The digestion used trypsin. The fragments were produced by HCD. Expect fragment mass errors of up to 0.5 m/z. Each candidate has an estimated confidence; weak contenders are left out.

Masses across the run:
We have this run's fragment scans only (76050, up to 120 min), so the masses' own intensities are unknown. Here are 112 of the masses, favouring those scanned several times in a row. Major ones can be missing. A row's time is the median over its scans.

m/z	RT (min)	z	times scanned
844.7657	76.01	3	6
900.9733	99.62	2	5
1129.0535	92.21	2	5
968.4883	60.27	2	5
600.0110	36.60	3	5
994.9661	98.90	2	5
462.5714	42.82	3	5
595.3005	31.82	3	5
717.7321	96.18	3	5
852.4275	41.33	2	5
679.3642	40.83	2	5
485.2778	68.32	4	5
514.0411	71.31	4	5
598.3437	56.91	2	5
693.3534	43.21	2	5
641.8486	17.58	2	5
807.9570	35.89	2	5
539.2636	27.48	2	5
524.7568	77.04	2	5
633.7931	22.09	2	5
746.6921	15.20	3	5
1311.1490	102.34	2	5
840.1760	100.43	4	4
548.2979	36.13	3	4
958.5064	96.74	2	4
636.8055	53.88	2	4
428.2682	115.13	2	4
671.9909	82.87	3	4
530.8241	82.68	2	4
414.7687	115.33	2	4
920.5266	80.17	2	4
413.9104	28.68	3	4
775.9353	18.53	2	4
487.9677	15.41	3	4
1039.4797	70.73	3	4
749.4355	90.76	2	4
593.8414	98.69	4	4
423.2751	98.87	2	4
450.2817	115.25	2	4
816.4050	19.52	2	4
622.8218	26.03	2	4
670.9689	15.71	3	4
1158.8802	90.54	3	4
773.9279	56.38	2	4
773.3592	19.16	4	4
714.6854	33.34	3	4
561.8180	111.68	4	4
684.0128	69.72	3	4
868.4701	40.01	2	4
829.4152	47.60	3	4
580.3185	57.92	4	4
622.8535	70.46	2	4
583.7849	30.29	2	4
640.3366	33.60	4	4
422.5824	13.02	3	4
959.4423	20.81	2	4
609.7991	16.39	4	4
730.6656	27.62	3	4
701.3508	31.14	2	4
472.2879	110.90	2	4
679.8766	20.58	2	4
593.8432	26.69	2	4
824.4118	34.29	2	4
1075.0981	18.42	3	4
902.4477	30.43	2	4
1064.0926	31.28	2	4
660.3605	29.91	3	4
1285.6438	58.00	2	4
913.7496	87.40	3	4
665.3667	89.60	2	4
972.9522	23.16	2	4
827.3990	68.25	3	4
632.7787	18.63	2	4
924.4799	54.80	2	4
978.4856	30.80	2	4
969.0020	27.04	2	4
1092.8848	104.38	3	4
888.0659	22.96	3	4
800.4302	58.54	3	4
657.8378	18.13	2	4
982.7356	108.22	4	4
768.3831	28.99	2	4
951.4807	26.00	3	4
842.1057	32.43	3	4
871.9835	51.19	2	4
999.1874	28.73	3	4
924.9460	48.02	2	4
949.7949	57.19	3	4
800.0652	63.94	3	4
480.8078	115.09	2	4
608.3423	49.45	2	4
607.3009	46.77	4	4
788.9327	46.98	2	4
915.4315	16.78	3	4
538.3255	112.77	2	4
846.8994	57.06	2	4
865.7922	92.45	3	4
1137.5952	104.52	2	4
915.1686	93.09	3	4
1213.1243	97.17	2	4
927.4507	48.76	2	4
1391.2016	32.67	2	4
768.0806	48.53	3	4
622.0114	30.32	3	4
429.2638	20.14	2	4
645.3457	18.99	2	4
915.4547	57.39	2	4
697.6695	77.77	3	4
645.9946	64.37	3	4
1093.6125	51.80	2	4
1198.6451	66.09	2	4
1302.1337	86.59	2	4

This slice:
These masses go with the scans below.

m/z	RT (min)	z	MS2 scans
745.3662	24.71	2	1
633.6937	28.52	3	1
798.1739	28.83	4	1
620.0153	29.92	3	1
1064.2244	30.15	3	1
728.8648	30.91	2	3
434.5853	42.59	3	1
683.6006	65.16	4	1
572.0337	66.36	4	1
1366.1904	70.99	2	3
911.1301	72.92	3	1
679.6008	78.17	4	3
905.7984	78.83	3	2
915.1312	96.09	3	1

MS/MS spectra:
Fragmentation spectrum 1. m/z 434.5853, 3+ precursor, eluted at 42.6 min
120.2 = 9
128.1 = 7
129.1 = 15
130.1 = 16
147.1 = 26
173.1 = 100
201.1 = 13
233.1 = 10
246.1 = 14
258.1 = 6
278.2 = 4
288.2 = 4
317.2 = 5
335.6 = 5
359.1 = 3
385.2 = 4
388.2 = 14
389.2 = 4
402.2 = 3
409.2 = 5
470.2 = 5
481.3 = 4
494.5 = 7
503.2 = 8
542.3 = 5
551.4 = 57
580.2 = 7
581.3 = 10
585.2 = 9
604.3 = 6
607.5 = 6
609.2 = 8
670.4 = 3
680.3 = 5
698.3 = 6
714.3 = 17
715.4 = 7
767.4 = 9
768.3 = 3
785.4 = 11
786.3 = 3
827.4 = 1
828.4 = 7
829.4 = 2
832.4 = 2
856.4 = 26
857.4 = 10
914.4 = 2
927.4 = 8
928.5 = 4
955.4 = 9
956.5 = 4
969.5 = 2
Labelled peaks: 147.1 (y1 +K) | 246.1 (y2 +V) | 317.2 (y3 +A) | 388.2 (y4 +A) | 503.2 (y5 +D) | 604.3 (y6 +T) | 359.1 (y7^2 +L) | 832.4 (y8 +D) | 551.4 (y10^2 +IR) | 201.1 (b2 +SI) | 470.2 (b4 +IR) | 585.2 (b5 +D) | 698.3 (b6 +L) | 914.4 (b8 +TD) | 129.1 (y1-H2O) | 130.1 (y1-NH3) | 542.3 (y10-H2O^2) | 173.1 (a2) | 389.2 (y4 iso1)
Leading candidate: SIIRDLTDAAVK
Probability: 99%
Runners-up: nothing close

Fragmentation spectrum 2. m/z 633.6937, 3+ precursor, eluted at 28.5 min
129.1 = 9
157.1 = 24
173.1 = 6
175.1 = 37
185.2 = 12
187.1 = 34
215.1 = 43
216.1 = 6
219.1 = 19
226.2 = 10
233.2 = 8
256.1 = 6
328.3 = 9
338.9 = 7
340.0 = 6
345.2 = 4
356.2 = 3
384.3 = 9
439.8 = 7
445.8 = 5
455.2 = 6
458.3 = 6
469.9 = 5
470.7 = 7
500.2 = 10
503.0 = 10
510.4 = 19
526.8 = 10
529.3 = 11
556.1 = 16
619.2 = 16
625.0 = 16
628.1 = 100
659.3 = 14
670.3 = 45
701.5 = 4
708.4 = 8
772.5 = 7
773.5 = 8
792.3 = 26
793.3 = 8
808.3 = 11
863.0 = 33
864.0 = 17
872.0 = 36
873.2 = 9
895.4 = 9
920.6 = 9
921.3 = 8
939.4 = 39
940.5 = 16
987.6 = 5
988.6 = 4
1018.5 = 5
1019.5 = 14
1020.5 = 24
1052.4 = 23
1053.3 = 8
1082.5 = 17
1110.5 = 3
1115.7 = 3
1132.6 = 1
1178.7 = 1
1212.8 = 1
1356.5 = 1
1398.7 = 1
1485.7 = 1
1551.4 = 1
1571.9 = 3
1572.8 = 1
Labelled peaks: 175.1 (y1 +R) | 345.2 (y2 +K(+42.01)) | 173.1 (y2^2) | 458.3 (y3 +I) | 529.3 (y4 +A) | 338.9 (y5^2 +F) | 445.8 (y7^2 +TL) | 503.0 (y8^2 +N) | 1132.6 (y9 +Q) | 808.3 (y14^2) | 872.0 (y15^2 +Q) | 356.2 (b3 +RQA) | 455.2 (b4 +V) | 670.3 (b6 +TN) | 384.3 (b7^2 +P) | 895.4 (b8 +Q) | 1110.5 (b10 +NT) | 556.1 (b10^2) | 863.0 (b15^2) | 157.1 (y1-H2O) | 659.3 (y5-NH3) | 987.6 (y8-NH3) | 1115.7 (y9-NH3) | 129.1 (a1) | 328.3 (a3 or y2-NH3) | 628.1 (parent-H2O^3) | 988.6 (y8-NH3 iso1)
Leading candidate: RQAVTNPQNTLFAIK(+42.01)R
Probability: 90%
Runners-up: nothing close

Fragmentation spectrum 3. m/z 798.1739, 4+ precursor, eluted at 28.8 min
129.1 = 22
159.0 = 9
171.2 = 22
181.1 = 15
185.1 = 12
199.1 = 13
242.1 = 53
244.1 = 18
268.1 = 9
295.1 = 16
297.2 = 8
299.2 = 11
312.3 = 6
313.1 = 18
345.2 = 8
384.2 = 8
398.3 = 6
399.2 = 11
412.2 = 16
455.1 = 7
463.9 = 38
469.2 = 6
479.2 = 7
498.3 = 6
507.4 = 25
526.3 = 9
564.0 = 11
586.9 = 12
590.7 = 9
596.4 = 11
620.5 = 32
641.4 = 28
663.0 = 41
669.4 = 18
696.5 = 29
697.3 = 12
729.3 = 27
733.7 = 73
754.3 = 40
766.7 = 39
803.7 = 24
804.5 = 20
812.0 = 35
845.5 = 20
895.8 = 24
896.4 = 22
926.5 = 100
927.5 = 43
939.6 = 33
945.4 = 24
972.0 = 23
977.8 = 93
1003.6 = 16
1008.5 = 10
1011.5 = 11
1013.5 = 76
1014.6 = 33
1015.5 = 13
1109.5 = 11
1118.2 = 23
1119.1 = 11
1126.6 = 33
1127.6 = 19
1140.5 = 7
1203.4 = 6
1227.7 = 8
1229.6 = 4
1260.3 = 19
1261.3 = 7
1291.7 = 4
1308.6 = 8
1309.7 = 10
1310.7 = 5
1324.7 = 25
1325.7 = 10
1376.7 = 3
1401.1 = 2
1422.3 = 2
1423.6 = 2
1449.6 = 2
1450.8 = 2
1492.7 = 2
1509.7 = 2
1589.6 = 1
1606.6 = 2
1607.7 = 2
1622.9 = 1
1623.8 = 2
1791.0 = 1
Labelled peaks: 244.1 (y2 +PK) | 345.2 (y3 +T) | 641.4 (y6 +PAK) | 926.5 (y9 +PST) | 463.9 (y9^2) | 1013.5 (y10 +S) | 507.4 (y10^2) | 1126.6 (y11 +L) | 564.0 (y11^2) | 1227.7 (y12 +T) | 1324.7 (y13 +P) | 663.0 (y13^2) | 1622.9 (y16 +PSN) | 812.0 (y16^2) | 1791.0 (y18 +PA) | 895.8 (y18^2) | 939.6 (y19^2 +S) | 1003.6 (y20^2 +K) | 669.4 (y20^3) | 1118.2 (y23^2 +TGA) | 1203.4 (y25^2 +GI) | 1260.3 (y26^2 +N) | 1309.7 (y27^2 +V) | 945.4 (y29^3 +SQ) | 977.8 (y30^3 +P) | 1011.5 (y31^3 +T) | 159.0 (b2 +AS) | 1423.6 (b30^2) | 129.1 (y1-H2O) | 526.3 (y5-H2O) | 242.1 (b3-H2O) | 927.5 (y9 iso1) | 1014.6 (y10 iso1) | 1127.6 (y11 iso1) | 1325.7 (y13 iso1)
Leading candidate: ASTPSQVNGITGAKSPAPSNPTLSPSTPAKTPK
Probability: 99%
Runners-up: nothing close

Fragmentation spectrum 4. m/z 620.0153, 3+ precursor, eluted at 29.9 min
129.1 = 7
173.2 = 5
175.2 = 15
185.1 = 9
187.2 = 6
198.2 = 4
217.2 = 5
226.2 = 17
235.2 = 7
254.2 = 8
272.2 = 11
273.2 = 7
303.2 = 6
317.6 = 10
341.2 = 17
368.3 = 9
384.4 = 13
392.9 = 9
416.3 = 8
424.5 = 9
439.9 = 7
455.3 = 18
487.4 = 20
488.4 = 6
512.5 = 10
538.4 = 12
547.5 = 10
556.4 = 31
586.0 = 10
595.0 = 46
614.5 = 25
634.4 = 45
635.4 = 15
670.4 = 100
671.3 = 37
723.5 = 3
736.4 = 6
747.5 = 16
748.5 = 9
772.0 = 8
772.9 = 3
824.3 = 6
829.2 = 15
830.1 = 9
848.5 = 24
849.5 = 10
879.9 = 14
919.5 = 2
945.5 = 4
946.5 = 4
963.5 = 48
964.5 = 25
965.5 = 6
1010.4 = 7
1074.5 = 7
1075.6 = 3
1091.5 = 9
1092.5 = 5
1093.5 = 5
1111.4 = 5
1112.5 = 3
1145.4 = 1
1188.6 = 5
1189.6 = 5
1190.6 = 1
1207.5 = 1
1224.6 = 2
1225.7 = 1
Against scan 2, the neutral mass is about 41.04 Da lighter. Recurring here: scan 2's b4, b6, b7^2 and y1. Moved by the same mass: scan 2's y9 to 1091.5.
Labelled peaks: 175.2 (y1 +R) | 303.2 (y2 +K) | 416.3 (y3 +I) | 487.4 (y4 +A) | 634.4 (y5 +F) | 317.6 (y5^2) | 747.5 (y6 +L) | 848.5 (y7 +T) | 963.5 (y8 +N(+0.98)) | 1091.5 (y9 +Q) | 1188.6 (y10 +P) | 595.0 (y10^2) | 455.3 (b4) | 670.4 (b6 +TN) | 384.4 (b7^2 +P) | 1010.4 (b9 +QN(+0.98)) | 1111.4 (b10 +T) | 1224.6 (b11 +L) | 586.0 (y10-H2O^2) | 538.4 (b5-H2O) | 1093.5 (b10-H2O) | 547.5 (b10-H2O^2) | 129.1 (a1) | 556.4 (b10^2 or b5) | 488.4 (y4 iso1) | 635.4 (y5 iso1) | 671.3 (b6 iso1) | 748.5 (y6 iso1) | 849.5 (y7 iso1) | 964.5 (y8 iso1) | 1092.5 (y9 iso1) | 1112.5 (b10 iso1) | 1225.7 (b11 iso1)
Leading candidate: RQAVTNPQN(+0.98)TLFAIKR
Probability: 98%
Runners-up: nothing close

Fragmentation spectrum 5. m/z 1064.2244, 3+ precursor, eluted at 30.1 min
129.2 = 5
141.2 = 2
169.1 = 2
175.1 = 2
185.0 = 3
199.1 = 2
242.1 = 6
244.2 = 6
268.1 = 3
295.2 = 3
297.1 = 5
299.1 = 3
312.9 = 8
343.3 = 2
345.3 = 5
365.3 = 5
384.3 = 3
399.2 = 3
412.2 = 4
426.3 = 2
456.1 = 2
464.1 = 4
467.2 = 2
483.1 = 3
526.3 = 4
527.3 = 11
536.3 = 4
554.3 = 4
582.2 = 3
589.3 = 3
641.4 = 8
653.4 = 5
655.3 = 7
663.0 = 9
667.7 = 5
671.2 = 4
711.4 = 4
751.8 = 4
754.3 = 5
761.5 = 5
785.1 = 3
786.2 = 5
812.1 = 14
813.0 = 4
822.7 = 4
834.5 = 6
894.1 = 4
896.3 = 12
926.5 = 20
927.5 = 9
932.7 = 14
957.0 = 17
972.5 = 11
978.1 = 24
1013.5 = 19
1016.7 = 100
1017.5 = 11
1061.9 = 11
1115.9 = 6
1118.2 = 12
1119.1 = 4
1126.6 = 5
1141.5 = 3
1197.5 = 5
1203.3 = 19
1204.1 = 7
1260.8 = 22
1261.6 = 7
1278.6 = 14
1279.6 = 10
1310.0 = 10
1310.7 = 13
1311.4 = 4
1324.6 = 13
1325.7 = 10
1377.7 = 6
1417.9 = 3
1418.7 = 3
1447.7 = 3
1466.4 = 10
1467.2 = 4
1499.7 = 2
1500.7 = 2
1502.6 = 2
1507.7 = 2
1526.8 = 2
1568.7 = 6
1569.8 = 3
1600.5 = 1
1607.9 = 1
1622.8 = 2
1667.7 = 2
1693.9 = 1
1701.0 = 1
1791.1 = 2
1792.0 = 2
Compared with scan 3, this peptide measures about 0.98 Da heavier. Shared peaks include that scan's y11, y13, y13^2, y16, y16^2, y23^2, y25^2 and y30^3.
Labelled peaks: 244.2 (y2 +PK) | 345.3 (y3 +T) | 641.4 (y6 +PAK) | 926.5 (y9 +PST) | 1013.5 (y10 +S) | 1126.6 (y11 +L) | 1324.6 (y13 +PT) | 663.0 (y13^2) | 1622.8 (y16 +PSN) | 812.1 (y16^2) | 1693.9 (y17 +A) | 896.3 (y18^2 +P) | 1118.2 (y23^2) | 1203.3 (y25^2 +GI) | 1260.8 (y26^2 +N(+0.98)) | 1310.7 (y27^2 +V) | 1417.9 (y29^2 +SQ) | 1466.4 (y30^2 +P) | 978.1 (y30^3) | 671.2 (b7) | 786.2 (b8 +N(+0.98)) | 1568.7 (b17) | 785.1 (b17^2) | 526.3 (y5-H2O) | 527.3 (y5-NH3) | 242.1 (b3-H2O) | 554.3 (b6-H2O) | 653.4 (b7-H2O) | 927.5 (y9 iso1) | 1325.7 (y13 iso1) | 1569.8 (b17 iso1)
Leading candidate: ASTPSQVN(+0.98)GITGAKSPAPSNPTLSPSTPAKTPK
Probability: 98%
Runners-up: nothing close

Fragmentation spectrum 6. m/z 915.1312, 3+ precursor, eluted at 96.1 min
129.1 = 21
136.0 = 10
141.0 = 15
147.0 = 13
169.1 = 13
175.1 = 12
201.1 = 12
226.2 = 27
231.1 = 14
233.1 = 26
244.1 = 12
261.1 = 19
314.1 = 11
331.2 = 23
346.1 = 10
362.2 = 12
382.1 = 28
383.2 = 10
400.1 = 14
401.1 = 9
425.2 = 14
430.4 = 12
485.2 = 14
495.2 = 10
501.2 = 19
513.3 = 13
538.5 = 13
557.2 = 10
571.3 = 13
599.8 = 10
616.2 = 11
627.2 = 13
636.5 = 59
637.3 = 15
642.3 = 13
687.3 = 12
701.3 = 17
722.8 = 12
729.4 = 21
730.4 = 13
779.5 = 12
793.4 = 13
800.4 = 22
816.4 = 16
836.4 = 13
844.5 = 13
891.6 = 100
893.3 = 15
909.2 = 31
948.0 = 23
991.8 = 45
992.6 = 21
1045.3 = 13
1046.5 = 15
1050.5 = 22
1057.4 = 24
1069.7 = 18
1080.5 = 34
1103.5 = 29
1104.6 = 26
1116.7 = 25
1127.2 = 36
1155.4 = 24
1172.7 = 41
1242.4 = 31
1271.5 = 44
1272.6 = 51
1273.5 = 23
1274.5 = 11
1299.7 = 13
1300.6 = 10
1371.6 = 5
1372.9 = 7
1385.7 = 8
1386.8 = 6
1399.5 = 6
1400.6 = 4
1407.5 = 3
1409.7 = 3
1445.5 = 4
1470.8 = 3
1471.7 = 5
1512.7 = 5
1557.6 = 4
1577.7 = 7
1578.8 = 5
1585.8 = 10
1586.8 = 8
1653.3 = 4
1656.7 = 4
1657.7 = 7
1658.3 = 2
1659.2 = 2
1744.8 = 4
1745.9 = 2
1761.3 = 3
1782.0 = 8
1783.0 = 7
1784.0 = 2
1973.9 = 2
Labelled peaks: 147.0 (y1 +K) | 331.2 (y3 +LA) | 430.4 (y4 +V) | 501.2 (y5 +A) | 729.4 (y7 +VE) | 800.4 (y8 +A) | 1299.7 (y12) | 1050.5 (y19^2) | 1172.7 (y21^2 +LM) | 136.0 (b2^2 +NK(+27.99)) | 400.1 (b3 +E) | 513.3 (b4 +L) | 687.3 (b11^2) | 722.8 (b12^2 +A) | 1557.6 (b13 +L) | 779.5 (b13^2) | 129.1 (y1-H2O) | 314.1 (y3-NH3) | 382.1 (b3-H2O) | 495.2 (b4-H2O) | 627.2 (b5-NH3) | 485.2 (a4) | 616.2 (a5) | 201.1 (y2-NH3 or b3^2) | 1057.4 (y10 or b18^2) | 909.2 (parent-H2O^3) | 383.2 (b3-H2O iso1) | 730.4 (y7 iso1) | 1300.6 (y12 iso1)
Leading candidate: NK(+27.99)ELMDNMRNVALEEQAVEAVLAK
Probability: 45%
Runners-up: (+27.99)-NKELMDNMRNVALEEQAVEAVLAK (confidence 25%)

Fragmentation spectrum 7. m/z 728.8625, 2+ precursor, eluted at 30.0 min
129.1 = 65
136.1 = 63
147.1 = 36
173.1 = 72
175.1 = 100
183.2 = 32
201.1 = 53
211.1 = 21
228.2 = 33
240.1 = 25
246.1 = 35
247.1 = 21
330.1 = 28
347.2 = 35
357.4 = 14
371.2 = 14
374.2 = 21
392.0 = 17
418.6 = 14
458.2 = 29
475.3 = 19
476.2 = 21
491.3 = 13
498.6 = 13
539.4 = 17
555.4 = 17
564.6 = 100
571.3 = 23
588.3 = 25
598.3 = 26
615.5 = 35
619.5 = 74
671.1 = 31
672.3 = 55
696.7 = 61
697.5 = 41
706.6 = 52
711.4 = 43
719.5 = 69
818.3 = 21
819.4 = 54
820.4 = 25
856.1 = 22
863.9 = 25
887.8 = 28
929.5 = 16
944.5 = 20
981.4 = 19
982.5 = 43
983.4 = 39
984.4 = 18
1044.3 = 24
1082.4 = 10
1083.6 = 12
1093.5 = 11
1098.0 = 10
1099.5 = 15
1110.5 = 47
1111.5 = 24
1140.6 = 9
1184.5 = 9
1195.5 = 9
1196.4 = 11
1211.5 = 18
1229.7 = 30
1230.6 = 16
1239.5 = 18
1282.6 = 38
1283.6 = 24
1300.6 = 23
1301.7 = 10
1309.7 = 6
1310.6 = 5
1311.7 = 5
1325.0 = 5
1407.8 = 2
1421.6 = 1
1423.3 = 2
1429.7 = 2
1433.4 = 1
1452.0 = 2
Labelled peaks: 175.1 (y1 +R) | 246.1 (y2 +A) | 347.2 (y3 +T) | 476.2 (y4 +E) | 564.6 (y9^2) | 201.1 (b2 +SL) | 330.1 (b3 +E) | 458.2 (b4 +Q) | 981.4 (b8) | 1110.5 (b9 +E) | 1211.5 (b10 +T) | 1282.6 (b11 +A) | 228.2 (y2-H2O) | 555.4 (y9-H2O^2) | 1239.5 (y10-NH3) | 183.2 (b2-H2O) | 1093.5 (b9-NH3) | 173.1 (a2) | 491.3 (b8^2 or y8-H2O^2) | 719.5 (parent-H2O^2) | 136.1 (imm(Y)) | 1111.5 (b9 iso1) | 1283.6 (b11 iso1)
Leading candidate: SLEQYFGRETAR
Probability: 95%
Runners-up: nothing close

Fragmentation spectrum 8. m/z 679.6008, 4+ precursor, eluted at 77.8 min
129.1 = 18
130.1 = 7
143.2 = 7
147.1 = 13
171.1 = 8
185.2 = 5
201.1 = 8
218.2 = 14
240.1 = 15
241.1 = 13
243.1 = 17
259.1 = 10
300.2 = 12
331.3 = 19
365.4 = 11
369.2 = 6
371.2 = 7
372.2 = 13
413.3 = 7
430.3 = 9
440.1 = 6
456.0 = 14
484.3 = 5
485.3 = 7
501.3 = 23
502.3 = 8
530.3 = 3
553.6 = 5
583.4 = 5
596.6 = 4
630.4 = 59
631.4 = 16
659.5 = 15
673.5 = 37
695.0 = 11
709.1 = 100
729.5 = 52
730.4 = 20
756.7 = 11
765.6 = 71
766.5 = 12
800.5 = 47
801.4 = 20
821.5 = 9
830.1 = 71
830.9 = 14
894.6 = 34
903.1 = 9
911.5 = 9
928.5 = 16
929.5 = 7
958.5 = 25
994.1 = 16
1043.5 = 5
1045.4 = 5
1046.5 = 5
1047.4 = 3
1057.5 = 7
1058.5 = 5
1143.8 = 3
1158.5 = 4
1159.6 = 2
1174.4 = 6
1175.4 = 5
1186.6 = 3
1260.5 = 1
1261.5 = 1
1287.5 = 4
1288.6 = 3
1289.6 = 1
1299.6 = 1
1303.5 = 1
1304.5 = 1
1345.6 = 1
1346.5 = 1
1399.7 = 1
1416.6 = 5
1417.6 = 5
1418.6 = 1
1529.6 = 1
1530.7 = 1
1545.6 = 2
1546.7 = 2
Labelled peaks: 147.1 (y1 +K) | 218.2 (y2 +A) | 331.3 (y3 +L) | 430.3 (y4 +V) | 501.3 (y5 +A) | 630.4 (y6 +E) | 729.5 (y7 +V) | 365.4 (y7^2) | 800.5 (y8 +A) | 928.5 (y9 +Q) | 1057.5 (y10 +E) | 1186.6 (y11 +E) | 243.1 (b2 +NK) | 372.2 (b3 +E) | 485.3 (b4 +L) | 1345.6 (b11) | 673.5 (b11^2) | 1416.6 (b12 +A) | 709.1 (b12^2) | 765.6 (b13^2 +L) | 830.1 (b14^2 +E) | 894.6 (b15^2 +E) | 958.5 (b16^2 +Q) | 994.1 (b17^2 +A) | 1043.5 (b18^2 +V) | 1143.8 (b20^2 +EA) | 129.1 (y1-H2O) | 201.1 (y2-NH3) | 413.3 (y4-NH3) | 484.3 (y5-NH3) | 911.5 (y9-NH3) | 502.3 (y5 iso1) | 631.4 (y6 iso1) | 730.4 (y7 iso1) | 801.4 (y8 iso1) | 929.5 (y9 iso1) | 1058.5 (y10 iso1) | 1346.5 (b11 iso1) | 1417.6 (b12 iso1)
Leading candidate: NKELMDNMRNVALEEQAVEAVLAK
Probability: 99%
Runners-up: nothing close

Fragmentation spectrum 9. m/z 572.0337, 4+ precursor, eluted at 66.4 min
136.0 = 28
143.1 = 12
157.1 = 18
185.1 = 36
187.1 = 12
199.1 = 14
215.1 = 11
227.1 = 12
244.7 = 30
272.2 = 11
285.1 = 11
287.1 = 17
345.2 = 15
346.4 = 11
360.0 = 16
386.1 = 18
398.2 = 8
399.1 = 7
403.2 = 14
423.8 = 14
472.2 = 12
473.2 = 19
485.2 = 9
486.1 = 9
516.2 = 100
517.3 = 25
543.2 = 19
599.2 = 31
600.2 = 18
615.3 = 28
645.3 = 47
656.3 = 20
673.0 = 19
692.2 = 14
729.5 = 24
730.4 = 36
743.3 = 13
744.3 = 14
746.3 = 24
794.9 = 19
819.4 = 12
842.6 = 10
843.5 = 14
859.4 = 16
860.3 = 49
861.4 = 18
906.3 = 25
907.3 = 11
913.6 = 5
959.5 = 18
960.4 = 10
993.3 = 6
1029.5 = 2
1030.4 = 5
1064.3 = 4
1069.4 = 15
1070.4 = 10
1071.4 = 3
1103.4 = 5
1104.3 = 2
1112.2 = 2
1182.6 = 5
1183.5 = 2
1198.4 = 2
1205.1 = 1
Labelled peaks: 472.2 (y4) | 543.2 (y5 +A) | 272.2 (y5^2) | 656.3 (y6 +I) | 819.4 (y7 +Y) | 906.3 (y8 +S) | 1069.4 (y9 +Y) | 1182.6 (y10 +L) | 403.2 (b3 +(+42.01)-MKT) | 516.2 (b4 +I) | 645.3 (b5 +E) | 744.3 (b6 +V) | 859.4 (b7 +D) | 1103.4 (b9 +DE) | 285.1 (b2-NH3) | 386.1 (b3-NH3) | 136.0 (imm(Y)) | 517.3 (b4 iso1) | 1070.4 (y9 iso1) | 1104.3 (b9 iso1) | 1183.5 (y10 iso1)
Leading candidate: (+42.01)-MKTIEVDDELYSYIASHTK
Probability: 90%
Runners-up: nothing close

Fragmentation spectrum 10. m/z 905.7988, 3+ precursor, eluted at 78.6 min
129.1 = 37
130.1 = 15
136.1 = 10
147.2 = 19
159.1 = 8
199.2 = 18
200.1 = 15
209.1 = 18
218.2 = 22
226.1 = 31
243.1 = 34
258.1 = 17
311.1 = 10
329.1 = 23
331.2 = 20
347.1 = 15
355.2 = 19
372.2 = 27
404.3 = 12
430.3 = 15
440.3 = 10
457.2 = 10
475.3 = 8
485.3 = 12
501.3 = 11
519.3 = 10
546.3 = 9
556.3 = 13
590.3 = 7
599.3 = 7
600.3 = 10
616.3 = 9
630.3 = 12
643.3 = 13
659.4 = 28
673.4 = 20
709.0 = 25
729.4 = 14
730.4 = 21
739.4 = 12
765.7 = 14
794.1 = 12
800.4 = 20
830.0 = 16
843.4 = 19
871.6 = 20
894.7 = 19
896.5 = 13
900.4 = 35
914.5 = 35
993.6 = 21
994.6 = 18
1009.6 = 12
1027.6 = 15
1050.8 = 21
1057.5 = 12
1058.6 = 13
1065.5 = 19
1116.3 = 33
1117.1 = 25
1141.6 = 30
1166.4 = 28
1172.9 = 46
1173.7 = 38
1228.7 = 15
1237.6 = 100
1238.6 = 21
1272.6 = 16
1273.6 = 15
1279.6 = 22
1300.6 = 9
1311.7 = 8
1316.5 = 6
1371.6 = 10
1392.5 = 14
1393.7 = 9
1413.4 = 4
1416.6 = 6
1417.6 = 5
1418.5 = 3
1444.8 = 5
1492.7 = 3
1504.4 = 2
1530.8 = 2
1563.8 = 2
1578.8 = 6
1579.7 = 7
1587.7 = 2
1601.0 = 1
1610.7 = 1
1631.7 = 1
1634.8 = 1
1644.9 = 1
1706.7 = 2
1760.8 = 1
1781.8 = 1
The same neutral mass as scan 8, at another charge. Recurring here: that scan's y2, y3, y4, y5, y6, y7, y8 and y10.
Labelled peaks: 147.2 (y1 +K) | 218.2 (y2 +A) | 331.2 (y3 +L) | 430.3 (y4 +V) | 501.3 (y5 +A) | 630.3 (y6 +E) | 729.4 (y7 +V) | 800.4 (y8 +A) | 1057.5 (y10 +EQ) | 1050.8 (y19^2) | 1116.3 (y20^2 +M) | 1172.9 (y21^2 +L) | 243.1 (b2 +NK) | 372.2 (b3 +E) | 485.3 (b4 +L) | 616.3 (b5 +M) | 673.4 (b11^2) | 1416.6 (b12 +A) | 709.0 (b12^2) | 765.7 (b13^2 +L) | 830.0 (b14^2 +E) | 894.7 (b15^2 +E) | 739.4 (b19^3) | 129.1 (y1-H2O) | 226.1 (b2-NH3) | 355.2 (b3-NH3) | 599.3 (b5-NH3) | 1417.6 (b12 iso1)
Leading candidate: NKELMDNMRNVALEEQAVEAVLAK
Probability: 99%
Runners-up: nothing close

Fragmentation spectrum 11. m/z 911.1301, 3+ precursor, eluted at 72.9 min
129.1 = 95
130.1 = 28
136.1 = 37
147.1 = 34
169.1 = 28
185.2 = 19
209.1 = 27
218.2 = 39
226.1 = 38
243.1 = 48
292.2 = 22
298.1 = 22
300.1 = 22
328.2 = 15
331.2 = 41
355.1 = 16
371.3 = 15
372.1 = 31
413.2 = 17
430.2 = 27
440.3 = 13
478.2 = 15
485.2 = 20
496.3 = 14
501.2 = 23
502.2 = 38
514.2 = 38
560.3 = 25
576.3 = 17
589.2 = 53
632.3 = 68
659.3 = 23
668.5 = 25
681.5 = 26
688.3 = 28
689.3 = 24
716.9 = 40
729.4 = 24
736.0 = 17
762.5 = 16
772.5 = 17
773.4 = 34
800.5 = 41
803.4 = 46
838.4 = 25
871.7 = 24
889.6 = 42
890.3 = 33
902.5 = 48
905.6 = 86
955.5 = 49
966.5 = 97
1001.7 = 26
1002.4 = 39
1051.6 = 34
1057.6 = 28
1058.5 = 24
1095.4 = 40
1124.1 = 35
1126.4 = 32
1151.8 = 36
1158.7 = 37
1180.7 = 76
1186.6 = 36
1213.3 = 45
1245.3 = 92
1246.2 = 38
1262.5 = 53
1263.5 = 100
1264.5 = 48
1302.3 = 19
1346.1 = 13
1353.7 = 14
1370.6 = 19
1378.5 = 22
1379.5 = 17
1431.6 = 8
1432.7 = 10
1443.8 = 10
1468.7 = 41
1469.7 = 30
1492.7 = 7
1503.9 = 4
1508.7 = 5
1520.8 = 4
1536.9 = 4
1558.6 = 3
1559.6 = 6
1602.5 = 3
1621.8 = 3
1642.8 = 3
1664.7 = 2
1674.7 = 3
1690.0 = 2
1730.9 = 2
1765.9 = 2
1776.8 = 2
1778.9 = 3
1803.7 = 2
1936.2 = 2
Relative to scan 10, this peptide measures about 15.99 Da heavier. Shared peaks include that scan's y1, y2, y3, y4, y5, y7, y8 and y10. Moved by the same mass, divided by the ion's charge: scan 10's b11^2 to 681.5, b12 to 1432.7, b12^2 to 716.9, b13^2 to 773.4, b14^2 to 838.4.
Labelled peaks: 147.1 (y1 +K) | 218.2 (y2 +A) | 331.2 (y3 +L) | 430.2 (y4 +V) | 501.2 (y5 +A) | 729.4 (y7 +VE) | 800.5 (y8 +A) | 1057.6 (y10 +EQ) | 1186.6 (y11 +E) | 1370.6 (y13 +AL) | 1124.1 (y20^2) | 1180.7 (y21^2 +L) | 1245.3 (y22^2 +E) | 243.1 (b2 +NK) | 372.1 (b3 +E) | 485.2 (b4 +L) | 1262.5 (b10) | 681.5 (b11^2 +V) | 1432.7 (b12 +A) | 716.9 (b12^2) | 478.2 (b12^3) | 773.4 (b13^2 +L) | 1674.7 (b14 +E) | 838.4 (b14^2) | 902.5 (b15^2 +E) | 966.5 (b16^2 +Q) | 1002.4 (b17^2 +A) | 668.5 (b17^3) | 1051.6 (b18^2 +V) | 1151.8 (b20^2 +EA) | 129.1 (y1-H2O) | 413.2 (y4-NH3) | 1353.7 (y13-NH3) | 355.1 (b3-NH3)
Leading candidate: NKELMDNM(+15.99)RNVALEEQAVEAVLAK
Probability: 75%
Runners-up: NKELM(+15.99)DNMRNVALEEQAVEAVLAK (confidence 25%)

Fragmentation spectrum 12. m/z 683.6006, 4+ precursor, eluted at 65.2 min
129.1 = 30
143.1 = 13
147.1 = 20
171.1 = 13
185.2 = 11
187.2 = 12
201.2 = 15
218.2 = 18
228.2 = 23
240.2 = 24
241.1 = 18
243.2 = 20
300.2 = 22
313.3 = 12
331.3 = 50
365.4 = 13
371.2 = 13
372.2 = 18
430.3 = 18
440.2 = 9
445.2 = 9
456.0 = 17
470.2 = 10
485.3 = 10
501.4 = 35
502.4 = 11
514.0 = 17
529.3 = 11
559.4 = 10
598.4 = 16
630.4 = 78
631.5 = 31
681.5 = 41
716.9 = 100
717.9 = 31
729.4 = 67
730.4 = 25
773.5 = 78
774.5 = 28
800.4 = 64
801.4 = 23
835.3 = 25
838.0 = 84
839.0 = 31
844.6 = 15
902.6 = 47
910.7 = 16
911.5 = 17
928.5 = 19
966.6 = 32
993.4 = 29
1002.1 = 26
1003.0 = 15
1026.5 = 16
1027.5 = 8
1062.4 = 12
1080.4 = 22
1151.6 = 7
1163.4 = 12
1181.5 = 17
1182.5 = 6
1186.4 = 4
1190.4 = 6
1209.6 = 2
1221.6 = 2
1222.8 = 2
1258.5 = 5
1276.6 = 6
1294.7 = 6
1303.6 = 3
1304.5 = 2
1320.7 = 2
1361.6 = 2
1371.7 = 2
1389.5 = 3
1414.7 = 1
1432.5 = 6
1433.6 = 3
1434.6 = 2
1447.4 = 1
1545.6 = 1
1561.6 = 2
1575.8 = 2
Against scan 10, the neutral mass is about 16.00 Da heavier. Recurring here: that scan's y1, y2, y3, y4, y5, y6, y7 and y8. Shifted by that mass, divided by the ion's charge: scan 10's b11^2 to 681.5, b12^2 to 716.9, b13^2 to 773.5, b14^2 to 838.0, b15^2 to 902.6.
Labelled peaks: 147.1 (y1 +K) | 218.2 (y2 +A) | 331.3 (y3 +L) | 430.3 (y4 +V) | 501.4 (y5 +A) | 630.4 (y6 +E) | 729.4 (y7 +V) | 365.4 (y7^2) | 800.4 (y8 +A) | 928.5 (y9 +Q) | 529.3 (y10^2 +E) | 243.2 (b2 +NK) | 372.2 (b3 +E) | 485.3 (b4 +L) | 1361.6 (b11) | 681.5 (b11^2) | 716.9 (b12^2 +A) | 1545.6 (b13 +L) | 773.5 (b13^2) | 838.0 (b14^2 +E) | 902.6 (b15^2 +E) | 966.6 (b16^2 +Q) | 1002.1 (b17^2 +A) | 1151.6 (b20^2 +VEA) | 129.1 (y1-H2O) | 201.2 (y2-NH3) | 313.3 (y3-H2O) | 911.5 (y9-NH3) | 502.4 (y5 iso1) | 631.5 (y6 iso1) | 730.4 (y7 iso1) | 801.4 (y8 iso1)
Leading candidate: NKELM(+15.99)DNMRNVALEEQAVEAVLAK
Probability: 70%
Runners-up: NKELMDNM(+15.99)RNVALEEQAVEAVLAK (confidence 30%)

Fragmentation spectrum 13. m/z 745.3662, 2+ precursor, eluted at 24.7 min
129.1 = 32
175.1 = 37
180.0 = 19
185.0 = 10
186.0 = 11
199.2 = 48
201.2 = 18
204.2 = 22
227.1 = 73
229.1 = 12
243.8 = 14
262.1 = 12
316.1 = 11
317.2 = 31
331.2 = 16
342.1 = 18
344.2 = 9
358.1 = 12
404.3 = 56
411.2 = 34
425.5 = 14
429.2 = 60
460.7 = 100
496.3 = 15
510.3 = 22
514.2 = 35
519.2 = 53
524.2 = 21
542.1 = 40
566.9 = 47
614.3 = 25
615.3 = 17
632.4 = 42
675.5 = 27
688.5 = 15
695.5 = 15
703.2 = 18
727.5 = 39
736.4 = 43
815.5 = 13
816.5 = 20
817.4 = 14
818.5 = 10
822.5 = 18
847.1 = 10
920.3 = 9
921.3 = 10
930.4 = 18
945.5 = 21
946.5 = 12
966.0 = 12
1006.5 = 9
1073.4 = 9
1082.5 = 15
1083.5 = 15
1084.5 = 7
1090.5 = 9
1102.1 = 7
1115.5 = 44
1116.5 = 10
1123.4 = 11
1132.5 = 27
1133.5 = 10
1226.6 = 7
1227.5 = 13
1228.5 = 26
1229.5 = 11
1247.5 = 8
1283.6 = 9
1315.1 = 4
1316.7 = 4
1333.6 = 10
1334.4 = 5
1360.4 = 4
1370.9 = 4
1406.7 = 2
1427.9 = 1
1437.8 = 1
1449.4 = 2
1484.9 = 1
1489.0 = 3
Labelled peaks: 175.1 (y1 +R) | 331.2 (y2 +R) | 920.3 (y7) | 460.7 (y7^2) | 1132.5 (y9 +PD) | 566.9 (y9^2) | 632.4 (y10^2 +M) | 227.1 (b2 +LL) | 358.1 (b3 +M) | 815.5 (b7) | 1115.5 (y9-NH3) | 199.2 (a2) | 736.4 (parent-H2O^2) | 1116.5 (y9-NH3 iso1) | 1133.5 (y9 iso1)
Leading candidate: LLMPDNMSQERR
Probability: 99%
Runners-up: nothing close

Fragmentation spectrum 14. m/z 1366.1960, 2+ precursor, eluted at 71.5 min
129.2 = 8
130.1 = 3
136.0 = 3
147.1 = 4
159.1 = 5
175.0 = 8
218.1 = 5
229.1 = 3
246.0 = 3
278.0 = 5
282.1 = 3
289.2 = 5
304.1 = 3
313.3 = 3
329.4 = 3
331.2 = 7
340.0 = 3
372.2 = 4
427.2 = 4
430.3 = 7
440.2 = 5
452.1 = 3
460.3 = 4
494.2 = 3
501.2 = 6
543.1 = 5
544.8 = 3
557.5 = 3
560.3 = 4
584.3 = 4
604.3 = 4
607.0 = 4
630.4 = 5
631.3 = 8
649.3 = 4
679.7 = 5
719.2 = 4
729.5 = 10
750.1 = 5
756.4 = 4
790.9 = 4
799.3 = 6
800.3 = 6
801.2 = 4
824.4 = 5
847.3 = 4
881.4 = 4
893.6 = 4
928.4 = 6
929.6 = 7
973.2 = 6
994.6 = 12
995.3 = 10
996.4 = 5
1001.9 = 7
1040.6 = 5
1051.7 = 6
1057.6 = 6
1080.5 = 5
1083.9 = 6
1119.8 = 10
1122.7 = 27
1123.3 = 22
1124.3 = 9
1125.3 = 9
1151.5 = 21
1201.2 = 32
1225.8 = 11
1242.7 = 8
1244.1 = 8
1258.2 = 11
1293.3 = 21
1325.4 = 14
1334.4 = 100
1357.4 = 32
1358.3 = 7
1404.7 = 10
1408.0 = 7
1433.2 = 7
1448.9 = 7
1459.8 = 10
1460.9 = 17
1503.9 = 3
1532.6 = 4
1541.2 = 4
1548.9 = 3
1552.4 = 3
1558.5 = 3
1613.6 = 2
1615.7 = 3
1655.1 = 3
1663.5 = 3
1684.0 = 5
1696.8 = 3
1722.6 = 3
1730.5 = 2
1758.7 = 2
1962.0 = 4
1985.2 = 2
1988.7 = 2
Relative to scan 10, this peptide measures about 16.00 Da heavier. Recurring here: that scan's y1, y2, y3, y4, y5, y6, y7 and y10.
Labelled peaks: 147.1 (y1 +K) | 218.1 (y2 +A) | 331.2 (y3 +L) | 430.3 (y4 +V) | 501.2 (y5 +A) | 630.4 (y6 +E) | 729.5 (y7 +V) | 928.4 (y9 +QA) | 1057.6 (y10 +E) | 372.2 (b3 +NKE) | 1151.5 (b20^2) | 1201.2 (b21^2 +V) | 1293.3 (b23^2 +LA) | 129.2 (y1-H2O) | 313.3 (y3-H2O) | 1040.6 (y10-NH3) | 604.3 (a5) | 719.2 (a6) | 1404.7 (a12) | 1357.4 (parent-H2O^2)
Leading candidate: NKELM(+15.99)DNMRNVALEEQAVEAVLAK
Probability: 90%
Runners-up: NKELMDNM(+15.99)RNVALEEQAVEAVLAK (confidence 10%)

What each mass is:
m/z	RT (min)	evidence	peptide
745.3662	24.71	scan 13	LLMPDNMSQERR
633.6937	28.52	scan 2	RQAVTNPQNTLFAIK(+42.01)R
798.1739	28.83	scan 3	ASTPSQVNGITGAKSPAPSNPTLSPSTPAKTPK
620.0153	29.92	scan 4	RQAVTNPQN(+0.98)TLFAIKR
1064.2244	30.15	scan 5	ASTPSQVN(+0.98)GITGAKSPAPSNPTLSPSTPAKTPK
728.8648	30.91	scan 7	SLEQYFGRETAR
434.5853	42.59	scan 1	SIIRDLTDAAVK
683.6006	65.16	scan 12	NKELM(+15.99)DNMRNVALEEQAVEAVLAK (site uncertain)
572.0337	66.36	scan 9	(+42.01)-MKTIEVDDELYSYIASHTK
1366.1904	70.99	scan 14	NKELM(+15.99)DNMRNVALEEQAVEAVLAK (site uncertain)
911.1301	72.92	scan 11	NKELMDNM(+15.99)RNVALEEQAVEAVLAK (site uncertain)
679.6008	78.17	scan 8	NKELMDNMRNVALEEQAVEAVLAK
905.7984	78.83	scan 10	NKELMDNMRNVALEEQAVEAVLAK
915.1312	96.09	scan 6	NK(+27.99)ELMDNMRNVALEEQAVEAVLAK (only a guess)